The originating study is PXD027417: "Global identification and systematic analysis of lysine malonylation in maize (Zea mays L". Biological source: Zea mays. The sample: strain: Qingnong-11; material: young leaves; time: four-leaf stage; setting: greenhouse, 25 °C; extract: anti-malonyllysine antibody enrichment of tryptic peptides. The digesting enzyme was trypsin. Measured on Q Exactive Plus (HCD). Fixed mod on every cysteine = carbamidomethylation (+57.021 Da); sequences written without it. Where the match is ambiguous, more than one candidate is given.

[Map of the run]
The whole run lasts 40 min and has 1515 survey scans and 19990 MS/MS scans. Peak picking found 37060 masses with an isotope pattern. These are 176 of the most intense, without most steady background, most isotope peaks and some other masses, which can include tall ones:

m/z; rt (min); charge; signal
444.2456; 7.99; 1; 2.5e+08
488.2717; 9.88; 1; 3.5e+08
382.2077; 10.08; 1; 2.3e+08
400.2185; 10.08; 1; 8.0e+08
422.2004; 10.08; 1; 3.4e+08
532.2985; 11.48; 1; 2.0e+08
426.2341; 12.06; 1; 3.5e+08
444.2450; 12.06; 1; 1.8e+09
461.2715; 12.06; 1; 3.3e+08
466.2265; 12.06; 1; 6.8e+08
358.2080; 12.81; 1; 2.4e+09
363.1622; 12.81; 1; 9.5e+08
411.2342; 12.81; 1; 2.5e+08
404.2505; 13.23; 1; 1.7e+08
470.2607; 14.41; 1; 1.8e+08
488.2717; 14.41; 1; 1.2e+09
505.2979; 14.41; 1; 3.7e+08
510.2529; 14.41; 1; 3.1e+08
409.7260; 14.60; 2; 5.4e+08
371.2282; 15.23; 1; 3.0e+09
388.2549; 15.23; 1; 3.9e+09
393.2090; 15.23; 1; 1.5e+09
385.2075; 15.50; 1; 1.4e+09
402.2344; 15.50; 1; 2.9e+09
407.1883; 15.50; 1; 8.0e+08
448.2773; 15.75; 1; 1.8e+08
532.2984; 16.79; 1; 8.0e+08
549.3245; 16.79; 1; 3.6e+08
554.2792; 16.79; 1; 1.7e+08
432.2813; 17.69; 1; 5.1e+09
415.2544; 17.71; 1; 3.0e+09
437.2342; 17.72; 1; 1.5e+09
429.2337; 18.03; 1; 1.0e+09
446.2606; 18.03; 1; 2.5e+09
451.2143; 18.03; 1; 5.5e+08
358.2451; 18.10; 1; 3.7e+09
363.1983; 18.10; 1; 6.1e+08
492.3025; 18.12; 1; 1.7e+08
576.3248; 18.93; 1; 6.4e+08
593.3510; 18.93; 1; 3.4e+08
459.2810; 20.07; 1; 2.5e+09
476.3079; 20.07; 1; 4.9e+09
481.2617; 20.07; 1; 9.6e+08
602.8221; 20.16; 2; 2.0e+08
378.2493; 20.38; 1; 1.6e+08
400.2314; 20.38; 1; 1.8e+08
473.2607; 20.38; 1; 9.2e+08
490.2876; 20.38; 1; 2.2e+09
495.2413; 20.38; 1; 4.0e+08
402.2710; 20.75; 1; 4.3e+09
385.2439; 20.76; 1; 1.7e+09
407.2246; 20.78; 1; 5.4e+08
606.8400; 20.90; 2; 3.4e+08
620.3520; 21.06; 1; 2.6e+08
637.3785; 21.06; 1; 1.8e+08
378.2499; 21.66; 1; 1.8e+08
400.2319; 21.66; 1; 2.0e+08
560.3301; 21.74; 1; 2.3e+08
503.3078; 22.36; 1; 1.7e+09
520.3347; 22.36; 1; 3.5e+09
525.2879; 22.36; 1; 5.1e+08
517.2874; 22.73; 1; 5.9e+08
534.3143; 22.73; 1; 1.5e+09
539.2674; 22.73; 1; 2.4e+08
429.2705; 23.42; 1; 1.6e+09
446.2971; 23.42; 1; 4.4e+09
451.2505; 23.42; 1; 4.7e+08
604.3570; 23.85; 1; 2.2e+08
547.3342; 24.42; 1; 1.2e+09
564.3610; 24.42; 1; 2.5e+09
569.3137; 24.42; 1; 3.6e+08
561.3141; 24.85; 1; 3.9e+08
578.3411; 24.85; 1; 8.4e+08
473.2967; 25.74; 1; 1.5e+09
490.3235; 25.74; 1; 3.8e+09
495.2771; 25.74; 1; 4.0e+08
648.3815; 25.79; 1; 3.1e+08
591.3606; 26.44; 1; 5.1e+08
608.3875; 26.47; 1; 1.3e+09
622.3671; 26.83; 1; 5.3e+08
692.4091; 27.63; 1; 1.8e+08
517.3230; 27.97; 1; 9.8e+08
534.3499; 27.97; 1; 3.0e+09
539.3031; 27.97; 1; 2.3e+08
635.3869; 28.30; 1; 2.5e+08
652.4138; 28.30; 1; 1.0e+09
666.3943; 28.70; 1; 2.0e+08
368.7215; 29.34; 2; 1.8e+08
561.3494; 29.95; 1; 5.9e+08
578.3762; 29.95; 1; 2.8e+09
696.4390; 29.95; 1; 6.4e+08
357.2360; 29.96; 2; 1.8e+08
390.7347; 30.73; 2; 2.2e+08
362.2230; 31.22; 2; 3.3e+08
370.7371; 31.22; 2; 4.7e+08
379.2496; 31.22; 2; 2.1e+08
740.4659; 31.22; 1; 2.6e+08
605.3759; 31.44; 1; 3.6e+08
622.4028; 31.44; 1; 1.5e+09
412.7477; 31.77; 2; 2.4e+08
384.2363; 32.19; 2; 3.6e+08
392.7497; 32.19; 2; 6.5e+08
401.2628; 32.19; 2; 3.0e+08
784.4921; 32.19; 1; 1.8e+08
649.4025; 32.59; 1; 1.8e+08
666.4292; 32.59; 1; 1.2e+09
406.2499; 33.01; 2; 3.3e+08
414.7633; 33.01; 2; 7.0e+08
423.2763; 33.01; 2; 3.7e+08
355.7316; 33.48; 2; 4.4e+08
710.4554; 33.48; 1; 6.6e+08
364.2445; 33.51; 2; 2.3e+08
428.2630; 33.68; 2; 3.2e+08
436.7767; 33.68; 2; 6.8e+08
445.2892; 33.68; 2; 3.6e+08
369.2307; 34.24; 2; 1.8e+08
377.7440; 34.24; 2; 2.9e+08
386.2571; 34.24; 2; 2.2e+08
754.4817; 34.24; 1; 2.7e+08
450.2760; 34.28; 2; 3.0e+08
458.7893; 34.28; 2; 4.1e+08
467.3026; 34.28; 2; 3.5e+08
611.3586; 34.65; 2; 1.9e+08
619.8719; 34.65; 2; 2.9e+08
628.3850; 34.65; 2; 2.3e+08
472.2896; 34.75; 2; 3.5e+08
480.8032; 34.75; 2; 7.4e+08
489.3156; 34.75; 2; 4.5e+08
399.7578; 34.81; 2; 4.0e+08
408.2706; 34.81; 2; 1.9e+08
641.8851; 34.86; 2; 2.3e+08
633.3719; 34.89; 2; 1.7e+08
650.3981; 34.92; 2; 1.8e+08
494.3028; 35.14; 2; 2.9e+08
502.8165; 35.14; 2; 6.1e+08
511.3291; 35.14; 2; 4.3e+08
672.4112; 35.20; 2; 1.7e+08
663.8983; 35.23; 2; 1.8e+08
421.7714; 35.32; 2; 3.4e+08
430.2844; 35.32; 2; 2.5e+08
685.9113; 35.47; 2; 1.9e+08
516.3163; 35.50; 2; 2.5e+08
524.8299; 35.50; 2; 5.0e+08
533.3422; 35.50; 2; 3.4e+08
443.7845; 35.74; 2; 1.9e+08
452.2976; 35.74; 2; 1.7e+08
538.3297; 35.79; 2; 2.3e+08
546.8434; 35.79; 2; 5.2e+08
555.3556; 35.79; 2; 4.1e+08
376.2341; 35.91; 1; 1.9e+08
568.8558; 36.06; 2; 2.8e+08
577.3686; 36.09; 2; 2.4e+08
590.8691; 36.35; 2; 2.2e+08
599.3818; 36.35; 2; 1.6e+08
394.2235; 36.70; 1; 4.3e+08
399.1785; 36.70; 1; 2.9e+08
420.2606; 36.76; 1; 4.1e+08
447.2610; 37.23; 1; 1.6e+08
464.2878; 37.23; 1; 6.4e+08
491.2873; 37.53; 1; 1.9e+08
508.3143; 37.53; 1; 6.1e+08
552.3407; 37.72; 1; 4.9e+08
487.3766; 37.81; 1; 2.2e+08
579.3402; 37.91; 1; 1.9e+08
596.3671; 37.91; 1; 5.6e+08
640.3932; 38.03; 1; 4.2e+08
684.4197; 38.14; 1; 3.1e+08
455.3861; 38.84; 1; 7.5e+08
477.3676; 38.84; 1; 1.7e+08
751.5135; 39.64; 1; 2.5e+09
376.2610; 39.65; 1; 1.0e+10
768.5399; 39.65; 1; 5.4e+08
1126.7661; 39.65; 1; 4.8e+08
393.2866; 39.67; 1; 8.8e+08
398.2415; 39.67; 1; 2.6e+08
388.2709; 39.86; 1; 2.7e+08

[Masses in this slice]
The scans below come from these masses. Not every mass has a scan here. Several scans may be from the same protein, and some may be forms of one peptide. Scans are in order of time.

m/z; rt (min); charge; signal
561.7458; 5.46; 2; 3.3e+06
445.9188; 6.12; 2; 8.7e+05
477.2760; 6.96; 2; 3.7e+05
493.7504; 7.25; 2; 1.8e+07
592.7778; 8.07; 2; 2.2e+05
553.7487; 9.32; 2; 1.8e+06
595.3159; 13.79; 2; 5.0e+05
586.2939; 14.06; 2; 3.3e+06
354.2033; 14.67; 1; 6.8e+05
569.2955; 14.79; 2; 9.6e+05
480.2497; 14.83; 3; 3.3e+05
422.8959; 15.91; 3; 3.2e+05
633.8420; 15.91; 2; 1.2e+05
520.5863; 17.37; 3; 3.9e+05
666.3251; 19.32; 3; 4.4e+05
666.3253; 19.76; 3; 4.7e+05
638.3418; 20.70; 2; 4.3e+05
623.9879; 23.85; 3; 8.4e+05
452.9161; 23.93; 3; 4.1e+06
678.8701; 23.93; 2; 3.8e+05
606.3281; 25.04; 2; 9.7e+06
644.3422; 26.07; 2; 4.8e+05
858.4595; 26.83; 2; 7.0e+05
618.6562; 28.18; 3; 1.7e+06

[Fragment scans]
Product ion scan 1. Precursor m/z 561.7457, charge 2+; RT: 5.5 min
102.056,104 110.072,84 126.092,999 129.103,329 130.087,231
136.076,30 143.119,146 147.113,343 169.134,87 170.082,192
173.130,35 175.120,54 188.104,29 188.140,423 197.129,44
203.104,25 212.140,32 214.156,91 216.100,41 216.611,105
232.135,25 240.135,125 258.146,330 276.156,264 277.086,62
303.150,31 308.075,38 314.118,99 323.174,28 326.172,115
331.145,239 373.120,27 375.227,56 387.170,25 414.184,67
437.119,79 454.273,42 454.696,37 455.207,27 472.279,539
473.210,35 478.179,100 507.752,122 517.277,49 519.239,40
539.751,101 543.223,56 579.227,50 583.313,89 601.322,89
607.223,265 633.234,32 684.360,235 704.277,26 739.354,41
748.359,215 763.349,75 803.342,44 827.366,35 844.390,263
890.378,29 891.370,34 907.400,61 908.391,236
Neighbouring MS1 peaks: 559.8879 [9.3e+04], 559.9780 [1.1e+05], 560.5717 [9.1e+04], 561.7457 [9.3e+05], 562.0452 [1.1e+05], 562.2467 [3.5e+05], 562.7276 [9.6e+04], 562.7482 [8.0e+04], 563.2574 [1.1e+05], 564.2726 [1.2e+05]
Possible sequences:
  K[Malonyl]CM[Oxidation]EPVEK | 99%
Ion assignments: y1 at 147.113; y2 at 276.156; y3 at 375.227; y4 at 472.279; y5 at 601.322; y6 at 748.359; y7 at 908.391; y7^2 at 454.696; y1-H2O at 129.103; y1-NH3 at 130.087; y2-H2O at 258.146; y4-H2O at 454.273; y5-H2O at 583.313; y6-CH4SO at 684.360; y7-CH4SO at 844.390; y7-H2O at 890.378; y7-NH3 at 891.370; EPV internal at 326.172; CM[Oxidation]E internal at 437.119; M[Oxidation]EPV internal at 473.210; immonium E at 102.056

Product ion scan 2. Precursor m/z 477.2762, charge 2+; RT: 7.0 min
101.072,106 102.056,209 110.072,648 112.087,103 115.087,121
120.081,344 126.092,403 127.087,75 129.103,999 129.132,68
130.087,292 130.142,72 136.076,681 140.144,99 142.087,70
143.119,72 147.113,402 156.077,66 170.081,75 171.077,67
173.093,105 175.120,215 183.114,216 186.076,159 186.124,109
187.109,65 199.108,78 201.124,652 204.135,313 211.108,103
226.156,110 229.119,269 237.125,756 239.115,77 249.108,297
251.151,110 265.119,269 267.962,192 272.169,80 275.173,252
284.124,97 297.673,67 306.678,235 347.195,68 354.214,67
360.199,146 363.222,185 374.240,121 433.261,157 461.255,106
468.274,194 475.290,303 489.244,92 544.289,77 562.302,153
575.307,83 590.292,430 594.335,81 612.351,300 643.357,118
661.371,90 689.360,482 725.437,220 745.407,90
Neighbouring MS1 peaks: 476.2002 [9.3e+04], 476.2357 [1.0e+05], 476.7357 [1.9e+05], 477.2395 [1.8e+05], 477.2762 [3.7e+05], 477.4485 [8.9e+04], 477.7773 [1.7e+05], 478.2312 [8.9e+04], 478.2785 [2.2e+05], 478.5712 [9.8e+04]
Possible sequences:
  EVLHTVAGK | 99%
Ion assignments: y1 at 147.113; y2 at 204.135; y3 at 275.173; y4 at 374.240; y5 at 475.290; y6 at 612.351; y6^2 at 306.678; y7 at 725.437; y7^2 at 363.222; b2 at 229.119; y1-H2O at 129.103; y1-NH3 at 130.087; y2-H2O at 186.124; y2-NH3 at 187.109; y6-H2O at 594.335; y6-H2O^2 at 297.673; y7-H2O^2 at 354.214; b2-H2O at 211.108; b4-H2O at 461.255; b5-H2O at 562.302; b6-H2O at 661.371; a1 at 102.056; a2 at 201.124; p-H2O^2 at 468.274; immonium H at 110.072

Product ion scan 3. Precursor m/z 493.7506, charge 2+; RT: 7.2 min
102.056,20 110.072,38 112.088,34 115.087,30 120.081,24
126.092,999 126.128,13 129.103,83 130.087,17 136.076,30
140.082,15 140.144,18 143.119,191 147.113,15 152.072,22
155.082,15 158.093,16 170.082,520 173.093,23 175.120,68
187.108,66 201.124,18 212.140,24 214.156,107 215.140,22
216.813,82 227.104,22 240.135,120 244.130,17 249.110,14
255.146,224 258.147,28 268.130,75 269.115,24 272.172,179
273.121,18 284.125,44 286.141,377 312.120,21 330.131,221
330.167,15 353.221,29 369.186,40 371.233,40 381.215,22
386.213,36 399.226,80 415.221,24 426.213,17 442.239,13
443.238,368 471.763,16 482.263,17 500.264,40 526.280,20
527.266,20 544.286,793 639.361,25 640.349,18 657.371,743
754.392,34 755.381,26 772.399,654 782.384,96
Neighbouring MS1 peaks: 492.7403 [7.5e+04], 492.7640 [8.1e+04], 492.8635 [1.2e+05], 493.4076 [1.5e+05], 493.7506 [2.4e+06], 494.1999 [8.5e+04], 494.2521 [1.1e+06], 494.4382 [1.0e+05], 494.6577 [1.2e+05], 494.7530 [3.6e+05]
Possible sequences:
  K[Malonyl]DITGNPR | 99%
Ion assignments: y1 at 175.120; y2 at 272.172; y3 at 386.213; y4 at 443.238; y5 at 544.286; y6 at 657.371; y7 at 772.399; b2 at 330.131; y1-NH3 at 158.093; y2-NH3 at 255.146; y3-NH3 at 369.186; y4-NH3 at 426.213; y5-H2O at 526.280; y6-H2O at 639.361; y6-NH3 at 640.349; y7-H2O at 754.392; b2-H2O at 312.120; a1 at 187.108; a3 at 415.221; IT internal at 215.140; TGN internal at 273.121; DIT internal at 330.167; immonium R-NH3 at 112.088

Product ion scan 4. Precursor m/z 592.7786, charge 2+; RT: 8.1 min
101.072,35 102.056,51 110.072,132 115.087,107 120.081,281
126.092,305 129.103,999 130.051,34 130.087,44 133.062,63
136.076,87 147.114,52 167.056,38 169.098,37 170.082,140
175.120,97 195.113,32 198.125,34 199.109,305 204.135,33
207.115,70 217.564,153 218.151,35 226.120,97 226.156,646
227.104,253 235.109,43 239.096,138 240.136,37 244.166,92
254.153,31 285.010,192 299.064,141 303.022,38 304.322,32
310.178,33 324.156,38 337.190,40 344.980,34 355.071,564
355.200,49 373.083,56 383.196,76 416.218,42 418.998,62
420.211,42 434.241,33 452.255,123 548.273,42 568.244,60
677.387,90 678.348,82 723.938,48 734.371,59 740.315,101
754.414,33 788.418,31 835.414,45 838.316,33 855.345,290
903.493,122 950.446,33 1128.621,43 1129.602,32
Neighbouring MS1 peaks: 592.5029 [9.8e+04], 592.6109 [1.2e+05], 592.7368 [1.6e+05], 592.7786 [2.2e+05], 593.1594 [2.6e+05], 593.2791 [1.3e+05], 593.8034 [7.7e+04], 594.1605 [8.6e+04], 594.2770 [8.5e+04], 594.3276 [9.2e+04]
Possible sequences:
  FSDTSVQSDAK | 90%
Ion assignments: y1 at 147.114; y2 at 218.151; y4 at 420.211; y5 at 548.273; y7 at 734.371; y8 at 835.414; y9 at 950.446; b2 at 235.109; y1-H2O at 129.103; y1-NH3 at 130.087; a2 at 207.115; immonium Q at 101.072; immonium F at 120.081

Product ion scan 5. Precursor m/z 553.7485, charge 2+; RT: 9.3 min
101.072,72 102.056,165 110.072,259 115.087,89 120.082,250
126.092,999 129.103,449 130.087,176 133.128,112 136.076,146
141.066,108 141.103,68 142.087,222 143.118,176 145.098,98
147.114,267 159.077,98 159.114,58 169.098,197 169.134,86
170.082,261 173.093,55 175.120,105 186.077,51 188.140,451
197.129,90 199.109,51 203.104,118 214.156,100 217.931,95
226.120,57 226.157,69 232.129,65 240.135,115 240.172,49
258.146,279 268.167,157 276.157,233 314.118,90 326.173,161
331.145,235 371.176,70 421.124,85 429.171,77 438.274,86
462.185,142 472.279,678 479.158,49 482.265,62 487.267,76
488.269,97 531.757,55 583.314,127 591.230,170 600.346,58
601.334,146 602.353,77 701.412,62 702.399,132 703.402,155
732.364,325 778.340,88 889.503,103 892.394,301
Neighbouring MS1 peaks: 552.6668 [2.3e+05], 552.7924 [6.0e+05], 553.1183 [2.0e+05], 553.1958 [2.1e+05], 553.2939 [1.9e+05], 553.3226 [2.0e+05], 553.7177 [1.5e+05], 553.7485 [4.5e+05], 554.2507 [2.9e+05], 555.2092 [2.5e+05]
Compared with scan 1, the neutral mass is about 15.99 Da lighter. Shared peaks include that scan's y1, y2 and y4. Shifted by that mass: scan 1's y6 to 732.364, y7 to 892.394.
Possible sequences:
  K[Malonyl]CMEPVEK | 99%
Ion assignments: y1 at 147.114; y2 at 276.157; y4 at 472.279; y6 at 732.364; y7 at 892.394; y1-H2O at 129.103; y1-NH3 at 130.087; y2-H2O at 258.146; y5-H2O at 583.314; EPV internal at 326.173; CME internal at 421.124; immonium E at 102.056

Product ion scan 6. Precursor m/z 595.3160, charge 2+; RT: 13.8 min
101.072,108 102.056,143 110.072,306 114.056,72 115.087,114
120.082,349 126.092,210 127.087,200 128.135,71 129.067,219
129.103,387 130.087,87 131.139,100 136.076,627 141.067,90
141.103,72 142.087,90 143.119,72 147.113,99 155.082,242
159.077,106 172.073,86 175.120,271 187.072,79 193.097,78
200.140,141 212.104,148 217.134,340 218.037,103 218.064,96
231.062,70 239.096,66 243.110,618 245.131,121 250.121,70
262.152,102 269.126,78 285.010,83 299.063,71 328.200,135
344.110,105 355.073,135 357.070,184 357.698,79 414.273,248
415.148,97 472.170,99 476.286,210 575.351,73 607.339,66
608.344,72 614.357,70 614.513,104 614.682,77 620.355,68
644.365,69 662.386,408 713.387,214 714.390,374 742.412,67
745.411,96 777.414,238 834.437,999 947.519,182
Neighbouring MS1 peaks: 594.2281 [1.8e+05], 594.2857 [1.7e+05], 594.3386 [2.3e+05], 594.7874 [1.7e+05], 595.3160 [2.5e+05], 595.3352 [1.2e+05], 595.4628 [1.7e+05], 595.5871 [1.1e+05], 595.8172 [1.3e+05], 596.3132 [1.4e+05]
Possible sequences:
  AGNLGDSVTISR | 99%
Ion assignments: y1 at 175.120; y2 at 262.152; y4 at 476.286; y5 at 575.351; y6 at 662.386; y7 at 777.414; y8 at 834.437; y9 at 947.519; b2 at 129.067; b3 at 243.110; a2 at 101.072

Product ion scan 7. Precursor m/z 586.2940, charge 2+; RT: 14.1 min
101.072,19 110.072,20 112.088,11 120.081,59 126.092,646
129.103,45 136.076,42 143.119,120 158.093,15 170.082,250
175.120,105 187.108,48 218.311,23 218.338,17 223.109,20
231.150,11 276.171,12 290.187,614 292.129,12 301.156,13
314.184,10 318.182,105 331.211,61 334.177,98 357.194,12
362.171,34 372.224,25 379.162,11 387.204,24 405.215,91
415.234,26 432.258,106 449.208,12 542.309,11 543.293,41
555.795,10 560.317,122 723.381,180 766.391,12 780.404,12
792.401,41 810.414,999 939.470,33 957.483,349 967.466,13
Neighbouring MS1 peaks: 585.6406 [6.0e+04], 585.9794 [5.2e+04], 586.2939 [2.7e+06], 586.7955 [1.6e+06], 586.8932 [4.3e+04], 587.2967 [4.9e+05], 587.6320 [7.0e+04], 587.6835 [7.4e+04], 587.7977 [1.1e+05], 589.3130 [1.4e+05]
Possible sequences:
  K[Malonyl]FSYQTGVR | 99%
Ion assignments: y1 at 175.120; y3 at 331.211; y4 at 432.258; y5 at 560.317; y6 at 723.381; y7 at 810.414; y8 at 957.483; b2 at 362.171; b3 at 449.208; y1-NH3 at 158.093; y3-NH3 at 314.184; y4-NH3 at 415.234; y5-H2O at 542.309; y5-NH3 at 543.293; y7-H2O at 792.401; y8-H2O at 939.470; a1 at 187.108; a2 at 334.177; YQ internal at 292.129; SYQ internal at 379.162; immonium Q at 101.072; immonium R-NH3 at 112.088; immonium F at 120.081; immonium Y at 136.076

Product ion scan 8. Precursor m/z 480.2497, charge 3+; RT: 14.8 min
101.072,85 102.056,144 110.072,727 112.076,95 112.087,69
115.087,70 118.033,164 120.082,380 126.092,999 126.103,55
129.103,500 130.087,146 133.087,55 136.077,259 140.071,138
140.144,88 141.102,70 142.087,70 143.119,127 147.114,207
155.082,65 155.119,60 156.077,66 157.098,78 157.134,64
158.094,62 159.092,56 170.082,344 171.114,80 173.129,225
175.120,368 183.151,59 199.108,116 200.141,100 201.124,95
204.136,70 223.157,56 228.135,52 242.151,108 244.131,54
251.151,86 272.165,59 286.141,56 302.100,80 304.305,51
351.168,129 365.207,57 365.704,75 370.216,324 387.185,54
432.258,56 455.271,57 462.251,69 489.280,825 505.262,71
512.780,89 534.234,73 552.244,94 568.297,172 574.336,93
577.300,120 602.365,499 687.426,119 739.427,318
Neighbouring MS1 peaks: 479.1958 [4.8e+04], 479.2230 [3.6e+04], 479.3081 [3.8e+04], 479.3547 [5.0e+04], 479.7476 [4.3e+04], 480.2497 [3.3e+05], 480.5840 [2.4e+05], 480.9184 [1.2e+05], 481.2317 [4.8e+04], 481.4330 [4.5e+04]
Possible sequences:
  AK[Malonyl]EDGIHIGSAVR | 99%
Ion assignments: y1 at 175.120; y4 at 432.258; y5 at 489.280; y6 at 602.365; y7 at 739.427; y7^2 at 370.216; y9^2 at 455.271; y10^2 at 512.780; y11^2 at 577.300; b2 at 286.141; y1-NH3 at 158.094; y11-H2O^2 at 568.297; a3 at 387.185; EDG internal at 302.100; immonium E at 102.056; immonium H at 110.072; immonium R-NH3 at 112.087

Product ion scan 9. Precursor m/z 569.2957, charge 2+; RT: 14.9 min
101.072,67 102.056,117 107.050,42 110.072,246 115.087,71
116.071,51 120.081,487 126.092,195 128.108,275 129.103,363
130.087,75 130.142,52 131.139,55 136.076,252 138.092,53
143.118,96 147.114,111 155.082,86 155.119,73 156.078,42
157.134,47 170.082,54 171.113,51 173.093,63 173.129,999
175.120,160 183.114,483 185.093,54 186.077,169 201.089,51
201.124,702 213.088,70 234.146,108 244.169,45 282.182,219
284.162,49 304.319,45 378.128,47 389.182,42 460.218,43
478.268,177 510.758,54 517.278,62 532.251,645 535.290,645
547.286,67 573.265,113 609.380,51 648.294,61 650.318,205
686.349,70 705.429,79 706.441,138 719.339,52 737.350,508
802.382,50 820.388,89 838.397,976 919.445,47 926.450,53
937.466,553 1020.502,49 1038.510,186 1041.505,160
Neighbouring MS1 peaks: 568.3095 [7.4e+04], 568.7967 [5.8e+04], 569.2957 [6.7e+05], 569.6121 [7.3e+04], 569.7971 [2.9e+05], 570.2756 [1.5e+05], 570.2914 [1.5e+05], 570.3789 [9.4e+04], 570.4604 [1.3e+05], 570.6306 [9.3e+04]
Possible sequences:
  VTVTSDGPFSK | 99%
Ion assignments: y1 at 147.114; y2 at 234.146; y4 at 478.268; y5 at 535.290; y6 at 650.318; y7 at 737.350; y8 at 838.397; y9 at 937.466; y10 at 1038.510; b2 at 201.124; y1-H2O at 129.103; y1-NH3 at 130.087; y5-H2O at 517.278; y7-H2O at 719.339; y8-H2O at 820.388; y10-H2O at 1020.502; y10-H2O^2 at 510.758; b2-H2O at 183.114; b3-H2O at 282.182; a2 at 173.129; GP internal at 155.082; GPFS internal at 389.182; immonium F at 120.081

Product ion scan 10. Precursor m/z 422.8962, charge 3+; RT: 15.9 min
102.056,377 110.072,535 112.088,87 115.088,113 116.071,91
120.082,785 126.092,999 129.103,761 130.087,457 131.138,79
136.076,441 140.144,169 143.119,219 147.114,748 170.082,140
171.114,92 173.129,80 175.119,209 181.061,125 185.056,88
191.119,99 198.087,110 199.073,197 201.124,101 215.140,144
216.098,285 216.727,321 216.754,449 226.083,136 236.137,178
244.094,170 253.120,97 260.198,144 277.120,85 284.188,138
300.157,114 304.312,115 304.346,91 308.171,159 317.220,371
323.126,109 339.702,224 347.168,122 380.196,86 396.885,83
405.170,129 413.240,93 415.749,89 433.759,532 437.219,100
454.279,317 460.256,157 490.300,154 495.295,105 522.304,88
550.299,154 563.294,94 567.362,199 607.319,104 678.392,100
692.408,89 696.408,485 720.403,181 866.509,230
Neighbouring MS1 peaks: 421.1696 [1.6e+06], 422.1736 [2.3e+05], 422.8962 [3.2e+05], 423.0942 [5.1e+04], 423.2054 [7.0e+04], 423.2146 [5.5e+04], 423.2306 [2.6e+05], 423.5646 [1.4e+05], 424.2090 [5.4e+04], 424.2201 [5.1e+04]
Possible sequences:
  NELK[Malonyl]ELHGIK | 99%
Ion assignments: y1 at 147.114; y2 at 260.198; y3 at 317.220; y4 at 454.279; y5 at 567.362; y5^2 at 284.188; y6 at 696.408; b2 at 244.094; y1-H2O at 129.103; y1-NH3 at 130.087; y6-H2O at 678.392; y6-H2O^2 at 339.702; b2-H2O at 226.083; a2 at 216.098; LHG internal at 308.171; ELH internal at 380.196; ELHG internal at 437.219; immonium E at 102.056; immonium H at 110.072

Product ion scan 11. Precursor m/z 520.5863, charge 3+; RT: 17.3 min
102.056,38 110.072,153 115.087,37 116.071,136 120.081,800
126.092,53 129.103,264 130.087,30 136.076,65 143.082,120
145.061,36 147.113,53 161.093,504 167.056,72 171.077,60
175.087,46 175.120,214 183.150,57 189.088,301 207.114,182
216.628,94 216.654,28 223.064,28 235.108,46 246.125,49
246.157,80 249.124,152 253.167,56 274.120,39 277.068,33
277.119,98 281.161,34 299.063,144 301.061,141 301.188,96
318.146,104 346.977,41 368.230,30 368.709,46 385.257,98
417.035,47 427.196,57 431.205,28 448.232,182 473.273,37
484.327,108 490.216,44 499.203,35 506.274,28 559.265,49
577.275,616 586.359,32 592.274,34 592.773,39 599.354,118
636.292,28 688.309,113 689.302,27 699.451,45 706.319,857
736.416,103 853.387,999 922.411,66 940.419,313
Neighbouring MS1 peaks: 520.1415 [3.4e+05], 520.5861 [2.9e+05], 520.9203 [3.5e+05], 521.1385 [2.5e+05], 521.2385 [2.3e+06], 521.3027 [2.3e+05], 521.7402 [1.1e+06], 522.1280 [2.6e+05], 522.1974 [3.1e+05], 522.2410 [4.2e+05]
Possible sequences: none found

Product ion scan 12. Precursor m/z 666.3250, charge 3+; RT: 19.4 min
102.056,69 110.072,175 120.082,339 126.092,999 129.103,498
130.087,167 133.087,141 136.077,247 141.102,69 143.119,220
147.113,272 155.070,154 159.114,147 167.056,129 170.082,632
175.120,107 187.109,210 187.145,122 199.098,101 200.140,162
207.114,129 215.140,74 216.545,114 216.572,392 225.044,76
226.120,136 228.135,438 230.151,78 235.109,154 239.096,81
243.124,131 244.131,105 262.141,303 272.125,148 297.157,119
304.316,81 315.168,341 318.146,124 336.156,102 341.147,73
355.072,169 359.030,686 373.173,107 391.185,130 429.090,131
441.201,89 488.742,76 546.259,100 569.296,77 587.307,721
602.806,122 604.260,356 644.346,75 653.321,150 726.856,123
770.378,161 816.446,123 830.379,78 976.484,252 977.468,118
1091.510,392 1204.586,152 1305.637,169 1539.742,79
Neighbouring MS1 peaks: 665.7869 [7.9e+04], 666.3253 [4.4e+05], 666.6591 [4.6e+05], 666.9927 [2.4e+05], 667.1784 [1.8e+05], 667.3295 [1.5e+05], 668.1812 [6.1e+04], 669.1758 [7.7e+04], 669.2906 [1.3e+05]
Possible sequences:
  K[Malonyl]GSVSFTIDCTKPVEDK | 99%
Ion assignments: y1 at 147.113; y2 at 262.141; y3 at 391.185; y5 at 587.307; y7 at 816.446; y8 at 976.484; y8^2 at 488.742; y9 at 1091.510; y9^2 at 546.259; y10 at 1204.586; y10^2 at 602.806; y11 at 1305.637; y11^2 at 653.321; y12^2 at 726.856; y13 at 1539.742; y13^2 at 770.378; b2 at 272.125; y1-H2O at 129.103; y1-NH3 at 130.087; y3-H2O at 373.173; y5-H2O at 569.296; b3-H2O at 341.147; b4-NH3 at 441.201; a1 at 187.109; a2 at 244.131; SFT-H2O internal at 318.146; SFT internal at 336.156; immonium E at 102.056; immonium F at 120.082

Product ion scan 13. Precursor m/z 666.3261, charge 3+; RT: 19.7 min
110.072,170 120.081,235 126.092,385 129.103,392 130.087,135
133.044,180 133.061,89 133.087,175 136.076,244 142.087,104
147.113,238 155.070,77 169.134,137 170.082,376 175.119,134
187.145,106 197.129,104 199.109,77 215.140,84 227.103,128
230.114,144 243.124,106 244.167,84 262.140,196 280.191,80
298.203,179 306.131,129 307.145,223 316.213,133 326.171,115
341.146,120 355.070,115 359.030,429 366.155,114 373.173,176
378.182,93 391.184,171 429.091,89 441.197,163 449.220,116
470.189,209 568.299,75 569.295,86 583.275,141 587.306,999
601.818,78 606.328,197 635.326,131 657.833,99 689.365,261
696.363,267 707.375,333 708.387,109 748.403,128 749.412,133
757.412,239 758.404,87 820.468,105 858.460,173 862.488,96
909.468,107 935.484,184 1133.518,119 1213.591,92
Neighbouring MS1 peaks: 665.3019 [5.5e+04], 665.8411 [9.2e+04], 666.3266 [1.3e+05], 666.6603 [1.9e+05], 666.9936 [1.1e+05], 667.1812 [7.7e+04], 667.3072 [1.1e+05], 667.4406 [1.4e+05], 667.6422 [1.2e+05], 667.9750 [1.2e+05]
The same precursor as scan 12 and at about the same time. A modification may sit on another residue here, which would move the fragments between the two sites. The peaks in common include scan 12's y1, y2, y3 and y5.
Possible sequences:
  KGSVSFTIDCTK[Malonyl]PVEDK | 99%
Ion assignments: y1 at 147.113; y2 at 262.140; y3 at 391.184; y5 at 587.306; b6 at 606.328; b7 at 707.375; b9 at 935.484; y1-H2O at 129.103; y1-NH3 at 130.087; y3-H2O at 373.173; y5-H2O at 569.295; b7-H2O at 689.365; PVE internal at 326.171; PVED internal at 441.197; immonium F at 120.081; immonium C(cam) at 133.044; b7+i at 708.387

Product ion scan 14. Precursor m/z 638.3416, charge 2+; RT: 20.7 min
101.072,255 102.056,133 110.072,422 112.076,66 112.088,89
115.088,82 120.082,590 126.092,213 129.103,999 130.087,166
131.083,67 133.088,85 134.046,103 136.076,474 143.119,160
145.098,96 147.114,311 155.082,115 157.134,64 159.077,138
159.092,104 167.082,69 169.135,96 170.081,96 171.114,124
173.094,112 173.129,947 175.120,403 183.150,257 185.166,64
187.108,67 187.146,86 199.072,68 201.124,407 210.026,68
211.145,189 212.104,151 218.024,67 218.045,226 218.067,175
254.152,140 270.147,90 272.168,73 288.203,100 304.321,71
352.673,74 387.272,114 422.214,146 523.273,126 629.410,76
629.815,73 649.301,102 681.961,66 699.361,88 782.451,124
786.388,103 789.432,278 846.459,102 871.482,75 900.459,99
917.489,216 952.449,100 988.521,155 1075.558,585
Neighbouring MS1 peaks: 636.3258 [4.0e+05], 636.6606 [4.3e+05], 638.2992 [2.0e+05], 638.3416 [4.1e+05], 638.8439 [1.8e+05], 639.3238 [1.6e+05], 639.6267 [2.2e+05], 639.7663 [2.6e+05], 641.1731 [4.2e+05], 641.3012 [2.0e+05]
Possible sequences:
  TVSAQCLEVIR | 99%
Ion assignments: y1 at 175.120; y2 at 288.203; y3 at 387.272; y6 at 789.432; y7 at 917.489; y8 at 988.521; y9 at 1075.558; b2 at 201.124; y7-NH3 at 900.459; b3-H2O at 270.147; a2 at 173.129; immonium Q at 101.072; immonium E at 102.056; immonium R-NH3 at 112.088

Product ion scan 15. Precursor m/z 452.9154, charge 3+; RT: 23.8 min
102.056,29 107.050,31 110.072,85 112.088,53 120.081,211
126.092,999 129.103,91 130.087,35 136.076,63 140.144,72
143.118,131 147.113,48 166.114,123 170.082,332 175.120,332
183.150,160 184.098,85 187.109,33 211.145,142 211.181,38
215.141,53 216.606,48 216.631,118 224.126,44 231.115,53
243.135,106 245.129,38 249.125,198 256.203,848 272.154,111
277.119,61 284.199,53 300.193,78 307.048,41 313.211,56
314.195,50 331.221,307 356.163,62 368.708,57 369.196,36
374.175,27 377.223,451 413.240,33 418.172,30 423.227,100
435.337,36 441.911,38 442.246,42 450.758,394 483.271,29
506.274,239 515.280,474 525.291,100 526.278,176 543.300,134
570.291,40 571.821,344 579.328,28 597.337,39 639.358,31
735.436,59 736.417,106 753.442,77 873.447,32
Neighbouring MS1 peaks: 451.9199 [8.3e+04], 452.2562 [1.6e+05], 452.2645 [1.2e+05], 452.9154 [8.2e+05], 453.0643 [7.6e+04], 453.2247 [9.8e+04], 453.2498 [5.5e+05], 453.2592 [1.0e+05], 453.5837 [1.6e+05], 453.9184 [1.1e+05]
Possible sequences:
  K[Malonyl]IEFPLPDRR | 99%
Ion assignments: y1 at 175.120; y2 at 331.221; y2^2 at 166.114; y4 at 543.300; y4^2 at 272.154; y6 at 753.442; y6^2 at 377.223; y7^2 at 450.758; y8^2 at 515.280; y9^2 at 571.821; y2-H2O at 313.211; y2-NH3 at 314.195; y4-H2O at 525.291; y4-NH3 at 526.278; y5-NH3 at 639.358; y6-NH3 at 736.417; y6-NH3^2 at 368.708; y7-NH3^2 at 442.246; y8-H2O^2 at 506.274; a1 at 187.109; a2 at 300.193; PL-CO internal at 183.150; PL internal at 211.145; IE-CO internal at 215.141; IE internal at 243.135; FP internal at 245.129; EF-CO internal at 249.125; EF internal at 277.119; EFP-H2O internal at 356.163; PDR internal at 369.196; EFP internal at 374.175; PLPD internal at 423.227; PLPDR internal at 579.328; immonium E at 102.056; immonium R-NH3 at 112.088; immonium F at 120.081

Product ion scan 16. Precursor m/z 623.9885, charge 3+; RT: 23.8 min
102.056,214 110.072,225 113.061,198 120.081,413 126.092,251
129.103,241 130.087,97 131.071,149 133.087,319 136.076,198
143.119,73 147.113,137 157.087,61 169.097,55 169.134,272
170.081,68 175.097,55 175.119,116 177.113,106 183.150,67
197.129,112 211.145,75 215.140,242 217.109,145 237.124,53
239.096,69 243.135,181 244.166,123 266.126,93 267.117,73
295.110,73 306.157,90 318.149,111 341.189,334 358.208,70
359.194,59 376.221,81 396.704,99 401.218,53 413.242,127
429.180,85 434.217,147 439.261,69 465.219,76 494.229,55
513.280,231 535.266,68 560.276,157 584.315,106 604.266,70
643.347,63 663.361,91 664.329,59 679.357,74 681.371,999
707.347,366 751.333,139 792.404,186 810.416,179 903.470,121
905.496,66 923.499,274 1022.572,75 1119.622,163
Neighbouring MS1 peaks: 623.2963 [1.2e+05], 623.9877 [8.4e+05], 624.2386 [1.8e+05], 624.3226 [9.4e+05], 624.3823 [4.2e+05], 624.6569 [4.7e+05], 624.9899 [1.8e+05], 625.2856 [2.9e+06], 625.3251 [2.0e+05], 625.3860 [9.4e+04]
Possible sequences:
  LEK[Malonyl]M[Oxidation]FPVLEPAHQTK | 99%
Ion assignments: y1 at 147.113; y3 at 376.221; y4 at 513.280; y5 at 584.315; y6 at 681.371; y6^2 at 341.189; y7 at 810.416; y8 at 923.499; y9 at 1022.572; y10 at 1119.622; b2 at 243.135; b4 at 604.266; b5 at 751.333; y1-H2O at 129.103; y1-NH3 at 130.087; y3-H2O at 358.208; y3-NH3 at 359.194; y6-H2O at 663.361; y7-H2O at 792.404; y7-H2O^2 at 396.704; y8-H2O at 905.496; a2 at 215.140; PA internal at 169.097; PV-CO internal at 169.134; PV internal at 197.129; HQ internal at 266.126; M[Oxidation]F-CO internal at 267.117; M[Oxidation]F internal at 295.110; PAH internal at 306.157; PAHQ internal at 434.217; PVLE internal at 439.261; PAHQT internal at 535.266; immonium E at 102.056; immonium H at 110.072; immonium F at 120.081

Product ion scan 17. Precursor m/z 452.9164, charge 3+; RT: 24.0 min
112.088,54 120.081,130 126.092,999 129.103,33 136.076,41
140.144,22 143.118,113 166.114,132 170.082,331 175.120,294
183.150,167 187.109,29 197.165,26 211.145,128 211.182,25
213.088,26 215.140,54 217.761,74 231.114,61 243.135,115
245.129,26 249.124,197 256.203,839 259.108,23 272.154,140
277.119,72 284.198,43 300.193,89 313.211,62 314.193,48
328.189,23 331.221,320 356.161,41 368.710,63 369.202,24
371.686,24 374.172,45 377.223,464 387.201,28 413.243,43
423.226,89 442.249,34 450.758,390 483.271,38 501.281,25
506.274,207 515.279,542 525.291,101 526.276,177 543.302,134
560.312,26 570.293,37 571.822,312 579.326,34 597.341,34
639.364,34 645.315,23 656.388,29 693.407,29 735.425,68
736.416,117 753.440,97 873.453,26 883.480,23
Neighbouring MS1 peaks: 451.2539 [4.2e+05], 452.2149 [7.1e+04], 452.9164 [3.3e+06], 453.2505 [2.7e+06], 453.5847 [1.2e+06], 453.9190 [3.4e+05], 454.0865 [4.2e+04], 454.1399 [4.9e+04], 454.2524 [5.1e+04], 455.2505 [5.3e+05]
Same precursor as scan 15 and at about the same time. The peaks in common include that scan's y2^2, y4, y4^2, y6, y6^2, y7^2, y8^2 and y9^2.
Possible sequences:
  K[Malonyl]IEFPLPDRR | 99%
Ion assignments: y1 at 175.120; y2 at 331.221; y2^2 at 166.114; y4 at 543.302; y4^2 at 272.154; y5 at 656.388; y6 at 753.440; y6^2 at 377.223; y7^2 at 450.758; y8^2 at 515.279; y9^2 at 571.822; b2 at 328.189; y2-H2O at 313.211; y2-NH3 at 314.193; y4-H2O at 525.291; y4-NH3 at 526.276; y5-NH3 at 639.364; y6-H2O at 735.425; y6-NH3 at 736.416; y6-NH3^2 at 368.710; y7-NH3 at 883.480; y7-NH3^2 at 442.249; y8-H2O^2 at 506.274; a1 at 187.109; a2 at 300.193; PL-CO internal at 183.150; PL internal at 211.145; PD internal at 213.088; IE-CO internal at 215.140; IE internal at 243.135; FP internal at 245.129; EF-CO internal at 249.124; EF-H2O internal at 259.108; EF internal at 277.119; EFP-H2O internal at 356.161; EFP internal at 374.172; PLPD internal at 423.226; PLPDR internal at 579.326; immonium R-NH3 at 112.088; immonium F at 120.081

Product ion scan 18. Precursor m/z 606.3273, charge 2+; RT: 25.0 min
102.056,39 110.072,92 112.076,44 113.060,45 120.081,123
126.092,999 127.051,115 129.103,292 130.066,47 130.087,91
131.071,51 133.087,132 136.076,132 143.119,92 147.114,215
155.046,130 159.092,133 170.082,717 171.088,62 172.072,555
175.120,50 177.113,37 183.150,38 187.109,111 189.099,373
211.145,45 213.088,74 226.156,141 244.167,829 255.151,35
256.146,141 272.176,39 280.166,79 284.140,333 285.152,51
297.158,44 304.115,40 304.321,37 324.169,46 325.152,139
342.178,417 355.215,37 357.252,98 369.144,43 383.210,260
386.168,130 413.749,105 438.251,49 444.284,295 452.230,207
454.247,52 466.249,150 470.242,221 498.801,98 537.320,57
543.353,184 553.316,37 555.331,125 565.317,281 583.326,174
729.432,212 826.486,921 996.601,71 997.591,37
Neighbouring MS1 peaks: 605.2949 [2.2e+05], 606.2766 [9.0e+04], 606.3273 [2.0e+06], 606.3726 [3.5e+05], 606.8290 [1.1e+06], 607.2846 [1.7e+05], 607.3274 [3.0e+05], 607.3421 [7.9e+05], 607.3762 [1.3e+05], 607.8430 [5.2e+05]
Possible sequences:
  GNK[Malonyl]PWVSLPK | 99%
Ion assignments: y1 at 147.114; y2 at 244.167; y3 at 357.252; y4 at 444.284; y5 at 543.353; y6 at 729.432; y7 at 826.486; y7^2 at 413.749; b2 at 172.072; b3 at 386.168; y1-H2O at 129.103; y1-NH3 at 130.087; y2-H2O at 226.156; b2-NH3 at 155.046; b3-NH3 at 369.144; PWV internal at 383.210; PWVS internal at 470.242; PWVSL internal at 583.326; immonium W at 159.092

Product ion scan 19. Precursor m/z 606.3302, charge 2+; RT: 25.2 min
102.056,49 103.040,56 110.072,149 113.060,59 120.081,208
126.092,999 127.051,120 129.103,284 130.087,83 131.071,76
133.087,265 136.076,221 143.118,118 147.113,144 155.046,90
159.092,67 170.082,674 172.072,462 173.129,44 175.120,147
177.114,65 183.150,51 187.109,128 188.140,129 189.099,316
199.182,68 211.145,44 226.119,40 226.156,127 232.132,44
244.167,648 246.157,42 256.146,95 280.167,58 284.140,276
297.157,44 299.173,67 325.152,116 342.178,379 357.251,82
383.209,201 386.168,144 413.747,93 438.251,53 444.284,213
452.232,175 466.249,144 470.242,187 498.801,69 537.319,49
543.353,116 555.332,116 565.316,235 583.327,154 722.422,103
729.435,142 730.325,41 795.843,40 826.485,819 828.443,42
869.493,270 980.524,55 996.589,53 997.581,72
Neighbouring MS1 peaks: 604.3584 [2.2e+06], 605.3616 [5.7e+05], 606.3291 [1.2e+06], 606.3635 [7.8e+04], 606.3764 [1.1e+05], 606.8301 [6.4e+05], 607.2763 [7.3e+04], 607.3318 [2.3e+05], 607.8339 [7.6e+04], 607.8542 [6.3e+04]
The same precursor as scan 18 and at about the same time. The peaks in common include scan 18's y1, y2, y3, y4, y5, y6, y7 and y7^2.
Possible sequences:
  GNK[Malonyl]PWVSLPK | 99%
Ion assignments: y1 at 147.113; y2 at 244.167; y3 at 357.251; y4 at 444.284; y5 at 543.353; y6 at 729.435; y7 at 826.485; y7^2 at 413.747; b2 at 172.072; b3 at 386.168; y1-H2O at 129.103; y1-NH3 at 130.087; y2-H2O at 226.156; b2-NH3 at 155.046; PWV internal at 383.209; PWVS internal at 470.242; PWVSL internal at 583.327; immonium W at 159.092

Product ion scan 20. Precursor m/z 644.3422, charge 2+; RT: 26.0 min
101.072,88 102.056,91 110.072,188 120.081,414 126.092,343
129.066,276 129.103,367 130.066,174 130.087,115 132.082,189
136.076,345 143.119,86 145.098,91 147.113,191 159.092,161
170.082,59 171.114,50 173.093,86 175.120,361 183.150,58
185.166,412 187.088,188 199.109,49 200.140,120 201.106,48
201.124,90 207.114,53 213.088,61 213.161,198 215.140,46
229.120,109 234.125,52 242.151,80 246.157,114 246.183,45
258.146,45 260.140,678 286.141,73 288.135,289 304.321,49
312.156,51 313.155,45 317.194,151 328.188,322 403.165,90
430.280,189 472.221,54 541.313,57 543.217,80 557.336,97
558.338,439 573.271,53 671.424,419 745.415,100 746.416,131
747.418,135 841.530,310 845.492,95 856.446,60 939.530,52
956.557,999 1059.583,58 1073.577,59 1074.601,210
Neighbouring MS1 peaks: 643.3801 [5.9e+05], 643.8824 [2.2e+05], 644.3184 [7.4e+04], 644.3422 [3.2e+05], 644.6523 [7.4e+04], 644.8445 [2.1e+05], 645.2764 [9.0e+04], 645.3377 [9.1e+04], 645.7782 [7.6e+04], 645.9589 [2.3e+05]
Possible sequences:
  TWDK[Malonyl]LQLAAR | 98%
Ion assignments: y1 at 175.120; y2 at 246.157; y3 at 317.194; y4 at 430.280; y5 at 558.338; y6 at 671.424; b2 at 288.135; b3 at 403.165; y5-NH3 at 541.313; a2 at 260.140; immonium Q at 101.072; immonium W at 159.092

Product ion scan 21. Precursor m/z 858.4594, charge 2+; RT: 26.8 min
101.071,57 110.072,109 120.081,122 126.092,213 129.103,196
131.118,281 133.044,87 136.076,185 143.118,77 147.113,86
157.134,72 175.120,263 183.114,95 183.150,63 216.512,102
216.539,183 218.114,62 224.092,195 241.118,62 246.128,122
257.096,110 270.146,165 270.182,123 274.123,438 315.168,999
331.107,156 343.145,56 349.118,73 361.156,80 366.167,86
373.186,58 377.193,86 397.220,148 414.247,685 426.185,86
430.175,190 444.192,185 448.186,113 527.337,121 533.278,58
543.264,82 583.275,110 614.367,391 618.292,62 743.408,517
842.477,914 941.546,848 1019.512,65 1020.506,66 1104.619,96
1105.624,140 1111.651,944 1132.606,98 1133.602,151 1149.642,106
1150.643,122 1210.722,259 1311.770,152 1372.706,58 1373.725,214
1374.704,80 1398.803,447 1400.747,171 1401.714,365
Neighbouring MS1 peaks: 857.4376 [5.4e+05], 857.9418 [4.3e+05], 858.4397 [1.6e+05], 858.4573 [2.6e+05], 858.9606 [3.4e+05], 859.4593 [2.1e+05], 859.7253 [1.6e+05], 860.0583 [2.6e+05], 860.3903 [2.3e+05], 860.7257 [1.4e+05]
Possible sequences:
  ICSTVK[Malonyl]VVESLPAAR | 99%
Ion assignments: y1 at 175.120; y4 at 414.247; y5 at 527.337; y6 at 614.367; y7 at 743.408; y8 at 842.477; y9 at 941.546; b2 at 274.123; b3 at 361.156; y4-NH3 at 397.220; b3-H2O at 343.145; b4-H2O at 444.192; b5-H2O at 543.264; a2 at 246.128; CST-H2O internal at 331.107; CST internal at 349.118; CSTV internal at 448.186; immonium C(cam) at 133.044

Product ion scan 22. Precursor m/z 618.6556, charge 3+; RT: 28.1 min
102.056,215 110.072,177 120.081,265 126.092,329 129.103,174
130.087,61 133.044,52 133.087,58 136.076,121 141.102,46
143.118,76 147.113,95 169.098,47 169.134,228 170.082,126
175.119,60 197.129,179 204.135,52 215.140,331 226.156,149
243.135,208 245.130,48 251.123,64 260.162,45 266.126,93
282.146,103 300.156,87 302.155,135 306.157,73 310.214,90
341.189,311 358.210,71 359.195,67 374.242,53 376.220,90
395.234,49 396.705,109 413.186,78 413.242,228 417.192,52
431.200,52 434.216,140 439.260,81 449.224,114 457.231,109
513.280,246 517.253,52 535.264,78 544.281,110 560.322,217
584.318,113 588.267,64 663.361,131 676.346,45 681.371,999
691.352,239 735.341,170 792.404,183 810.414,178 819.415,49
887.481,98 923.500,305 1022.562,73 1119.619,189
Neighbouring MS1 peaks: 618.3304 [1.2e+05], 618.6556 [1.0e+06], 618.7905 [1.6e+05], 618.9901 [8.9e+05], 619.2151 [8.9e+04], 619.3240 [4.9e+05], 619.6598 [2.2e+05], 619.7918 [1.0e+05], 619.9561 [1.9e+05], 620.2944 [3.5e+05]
Compared with scan 16, this peptide measures about 16.00 Da lighter. The peaks in common include that scan's y4, y5, y6, y6^2, y7, y8, y9 and y10. Moved by the same mass: scan 16's b4 to 588.267, b5 to 735.341.
Possible sequences:
  LEK[Malonyl]MFPVLEPAHQTK | 99%
Ion assignments: y1 at 147.113; y3 at 376.220; y4 at 513.280; y5 at 584.318; y6 at 681.371; y6^2 at 341.189; y7 at 810.414; y8 at 923.500; y9 at 1022.562; y10 at 1119.619; b2 at 243.135; b3 at 457.231; b4 at 588.267; b5 at 735.341; y1-H2O at 129.103; y1-NH3 at 130.087; y3-H2O at 358.210; y3-NH3 at 359.195; y6-H2O at 663.361; y7-H2O at 792.404; y7-H2O^2 at 396.705; a2 at 215.140; PA-CO internal at 141.102; PA internal at 169.098; PV-CO internal at 169.134; PV internal at 197.129; FP internal at 245.130; HQ internal at 266.126; PAH internal at 306.157; PVL internal at 310.214; PAHQ internal at 434.216; PVLE internal at 439.260; PAHQT internal at 535.264; immonium E at 102.056; immonium H at 110.072; immonium F at 120.081

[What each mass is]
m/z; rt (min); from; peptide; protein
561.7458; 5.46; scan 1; K[Malonyl]CM[Oxidation]EPVEK; Heat shock 70 kDa protein 3 (B7ZZ42)
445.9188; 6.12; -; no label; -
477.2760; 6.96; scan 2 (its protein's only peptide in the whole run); EVLHTVAGK; Photosynthetic NDH subunit of subcomplex B 2 chloroplastic (B4FWG2) (rests on one peptide)
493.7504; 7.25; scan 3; K[Malonyl]DITGNPR; Heat shock 70 kDa protein 3 (B7ZZ42)
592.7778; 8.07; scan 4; FSDTSVQSDAK; a variant or close relative of Heat shock 70 kDa protein 3 (B7ZZ42)
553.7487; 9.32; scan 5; K[Malonyl]CMEPVEK; Heat shock 70 kDa protein 3 (B7ZZ42)
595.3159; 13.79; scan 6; AGNLGDSVTISR; 60S ribosomal protein L22-2 (B6T1R0)
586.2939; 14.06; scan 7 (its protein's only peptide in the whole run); K[Malonyl]FSYQTGVR; RNA helicase (A0A8J8YHE5) (rests on one peptide)
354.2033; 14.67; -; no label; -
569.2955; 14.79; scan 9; VTVTSDGPFSK; 60S ribosomal protein L22-2 (B6T1R0)
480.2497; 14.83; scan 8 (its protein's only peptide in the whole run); AK[Malonyl]EDGIHIGSAVR; xanthine dehydrogenase (A0A1D6K6B9) (rests on one peptide)
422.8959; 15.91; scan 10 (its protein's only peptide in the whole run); NELK[Malonyl]ELHGIK; Dihydrolipoamide acetyltransferase component of pyruvate dehydrogenase complex (A0A1D6L8E8) (rests on one peptide)
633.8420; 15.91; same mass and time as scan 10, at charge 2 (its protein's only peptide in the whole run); NELK[Malonyl]ELHGIK; Dihydrolipoamide acetyltransferase component of pyruvate dehydrogenase complex (A0A1D6L8E8) (rests on one peptide)
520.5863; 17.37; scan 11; no label; -
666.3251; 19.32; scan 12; K[Malonyl]GSVSFTIDCTKPVEDK; 60S ribosomal protein L22-2 (B6T1R0)
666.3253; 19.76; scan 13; KGSVSFTIDCTK[Malonyl]PVEDK; 60S ribosomal protein L22-2 (B6T1R0)
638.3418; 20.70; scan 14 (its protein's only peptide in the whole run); TVSAQCLEVIR; Carbamoyl phosphate synthase arginine-specific large chain, chloroplastic (K7V2Z8) (rests on one peptide)
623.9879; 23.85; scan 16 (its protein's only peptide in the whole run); LEK[Malonyl]M[Oxidation]FPVLEPAHQTK; RRM domain-containing protein (A0A804QUJ9) (rests on one peptide)
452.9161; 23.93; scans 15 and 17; K[Malonyl]IEFPLPDRR; 26S proteasome regulatory subunit 6B homolog (A0A804PGB0)
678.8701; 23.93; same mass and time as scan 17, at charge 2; K[Malonyl]IEFPLPDRR; 26S proteasome regulatory subunit 6B homolog (A0A804PGB0)
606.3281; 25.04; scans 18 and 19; GNK[Malonyl]PWVSLPK; RPS4
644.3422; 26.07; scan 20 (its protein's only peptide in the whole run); TWDK[Malonyl]LQLAAR; Small ribosomal subunit protein uS2 (A0A804LD34) (rests on one peptide)
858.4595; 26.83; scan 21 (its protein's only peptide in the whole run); ICSTVK[Malonyl]VVESLPAAR; ATP synthase protein MI25 (P09004) (rests on one peptide)
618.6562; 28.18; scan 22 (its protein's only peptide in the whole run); LEK[Malonyl]MFPVLEPAHQTK; RRM domain-containing protein (A0A804QUJ9) (rests on one peptide)

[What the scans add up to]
- Scans 1, 3, 4 and 5: 3 peptides of Heat shock 70 kDa protein 3 (LOC103650526, B7ZZ42) or of its close relatives.
- Scans 6, 9, 12 and 13: 3 peptides of 60S ribosomal protein L22-2 (B6T1R0). These scans cover residues 18-34, 56-67 and 72-82 of its 130 residues.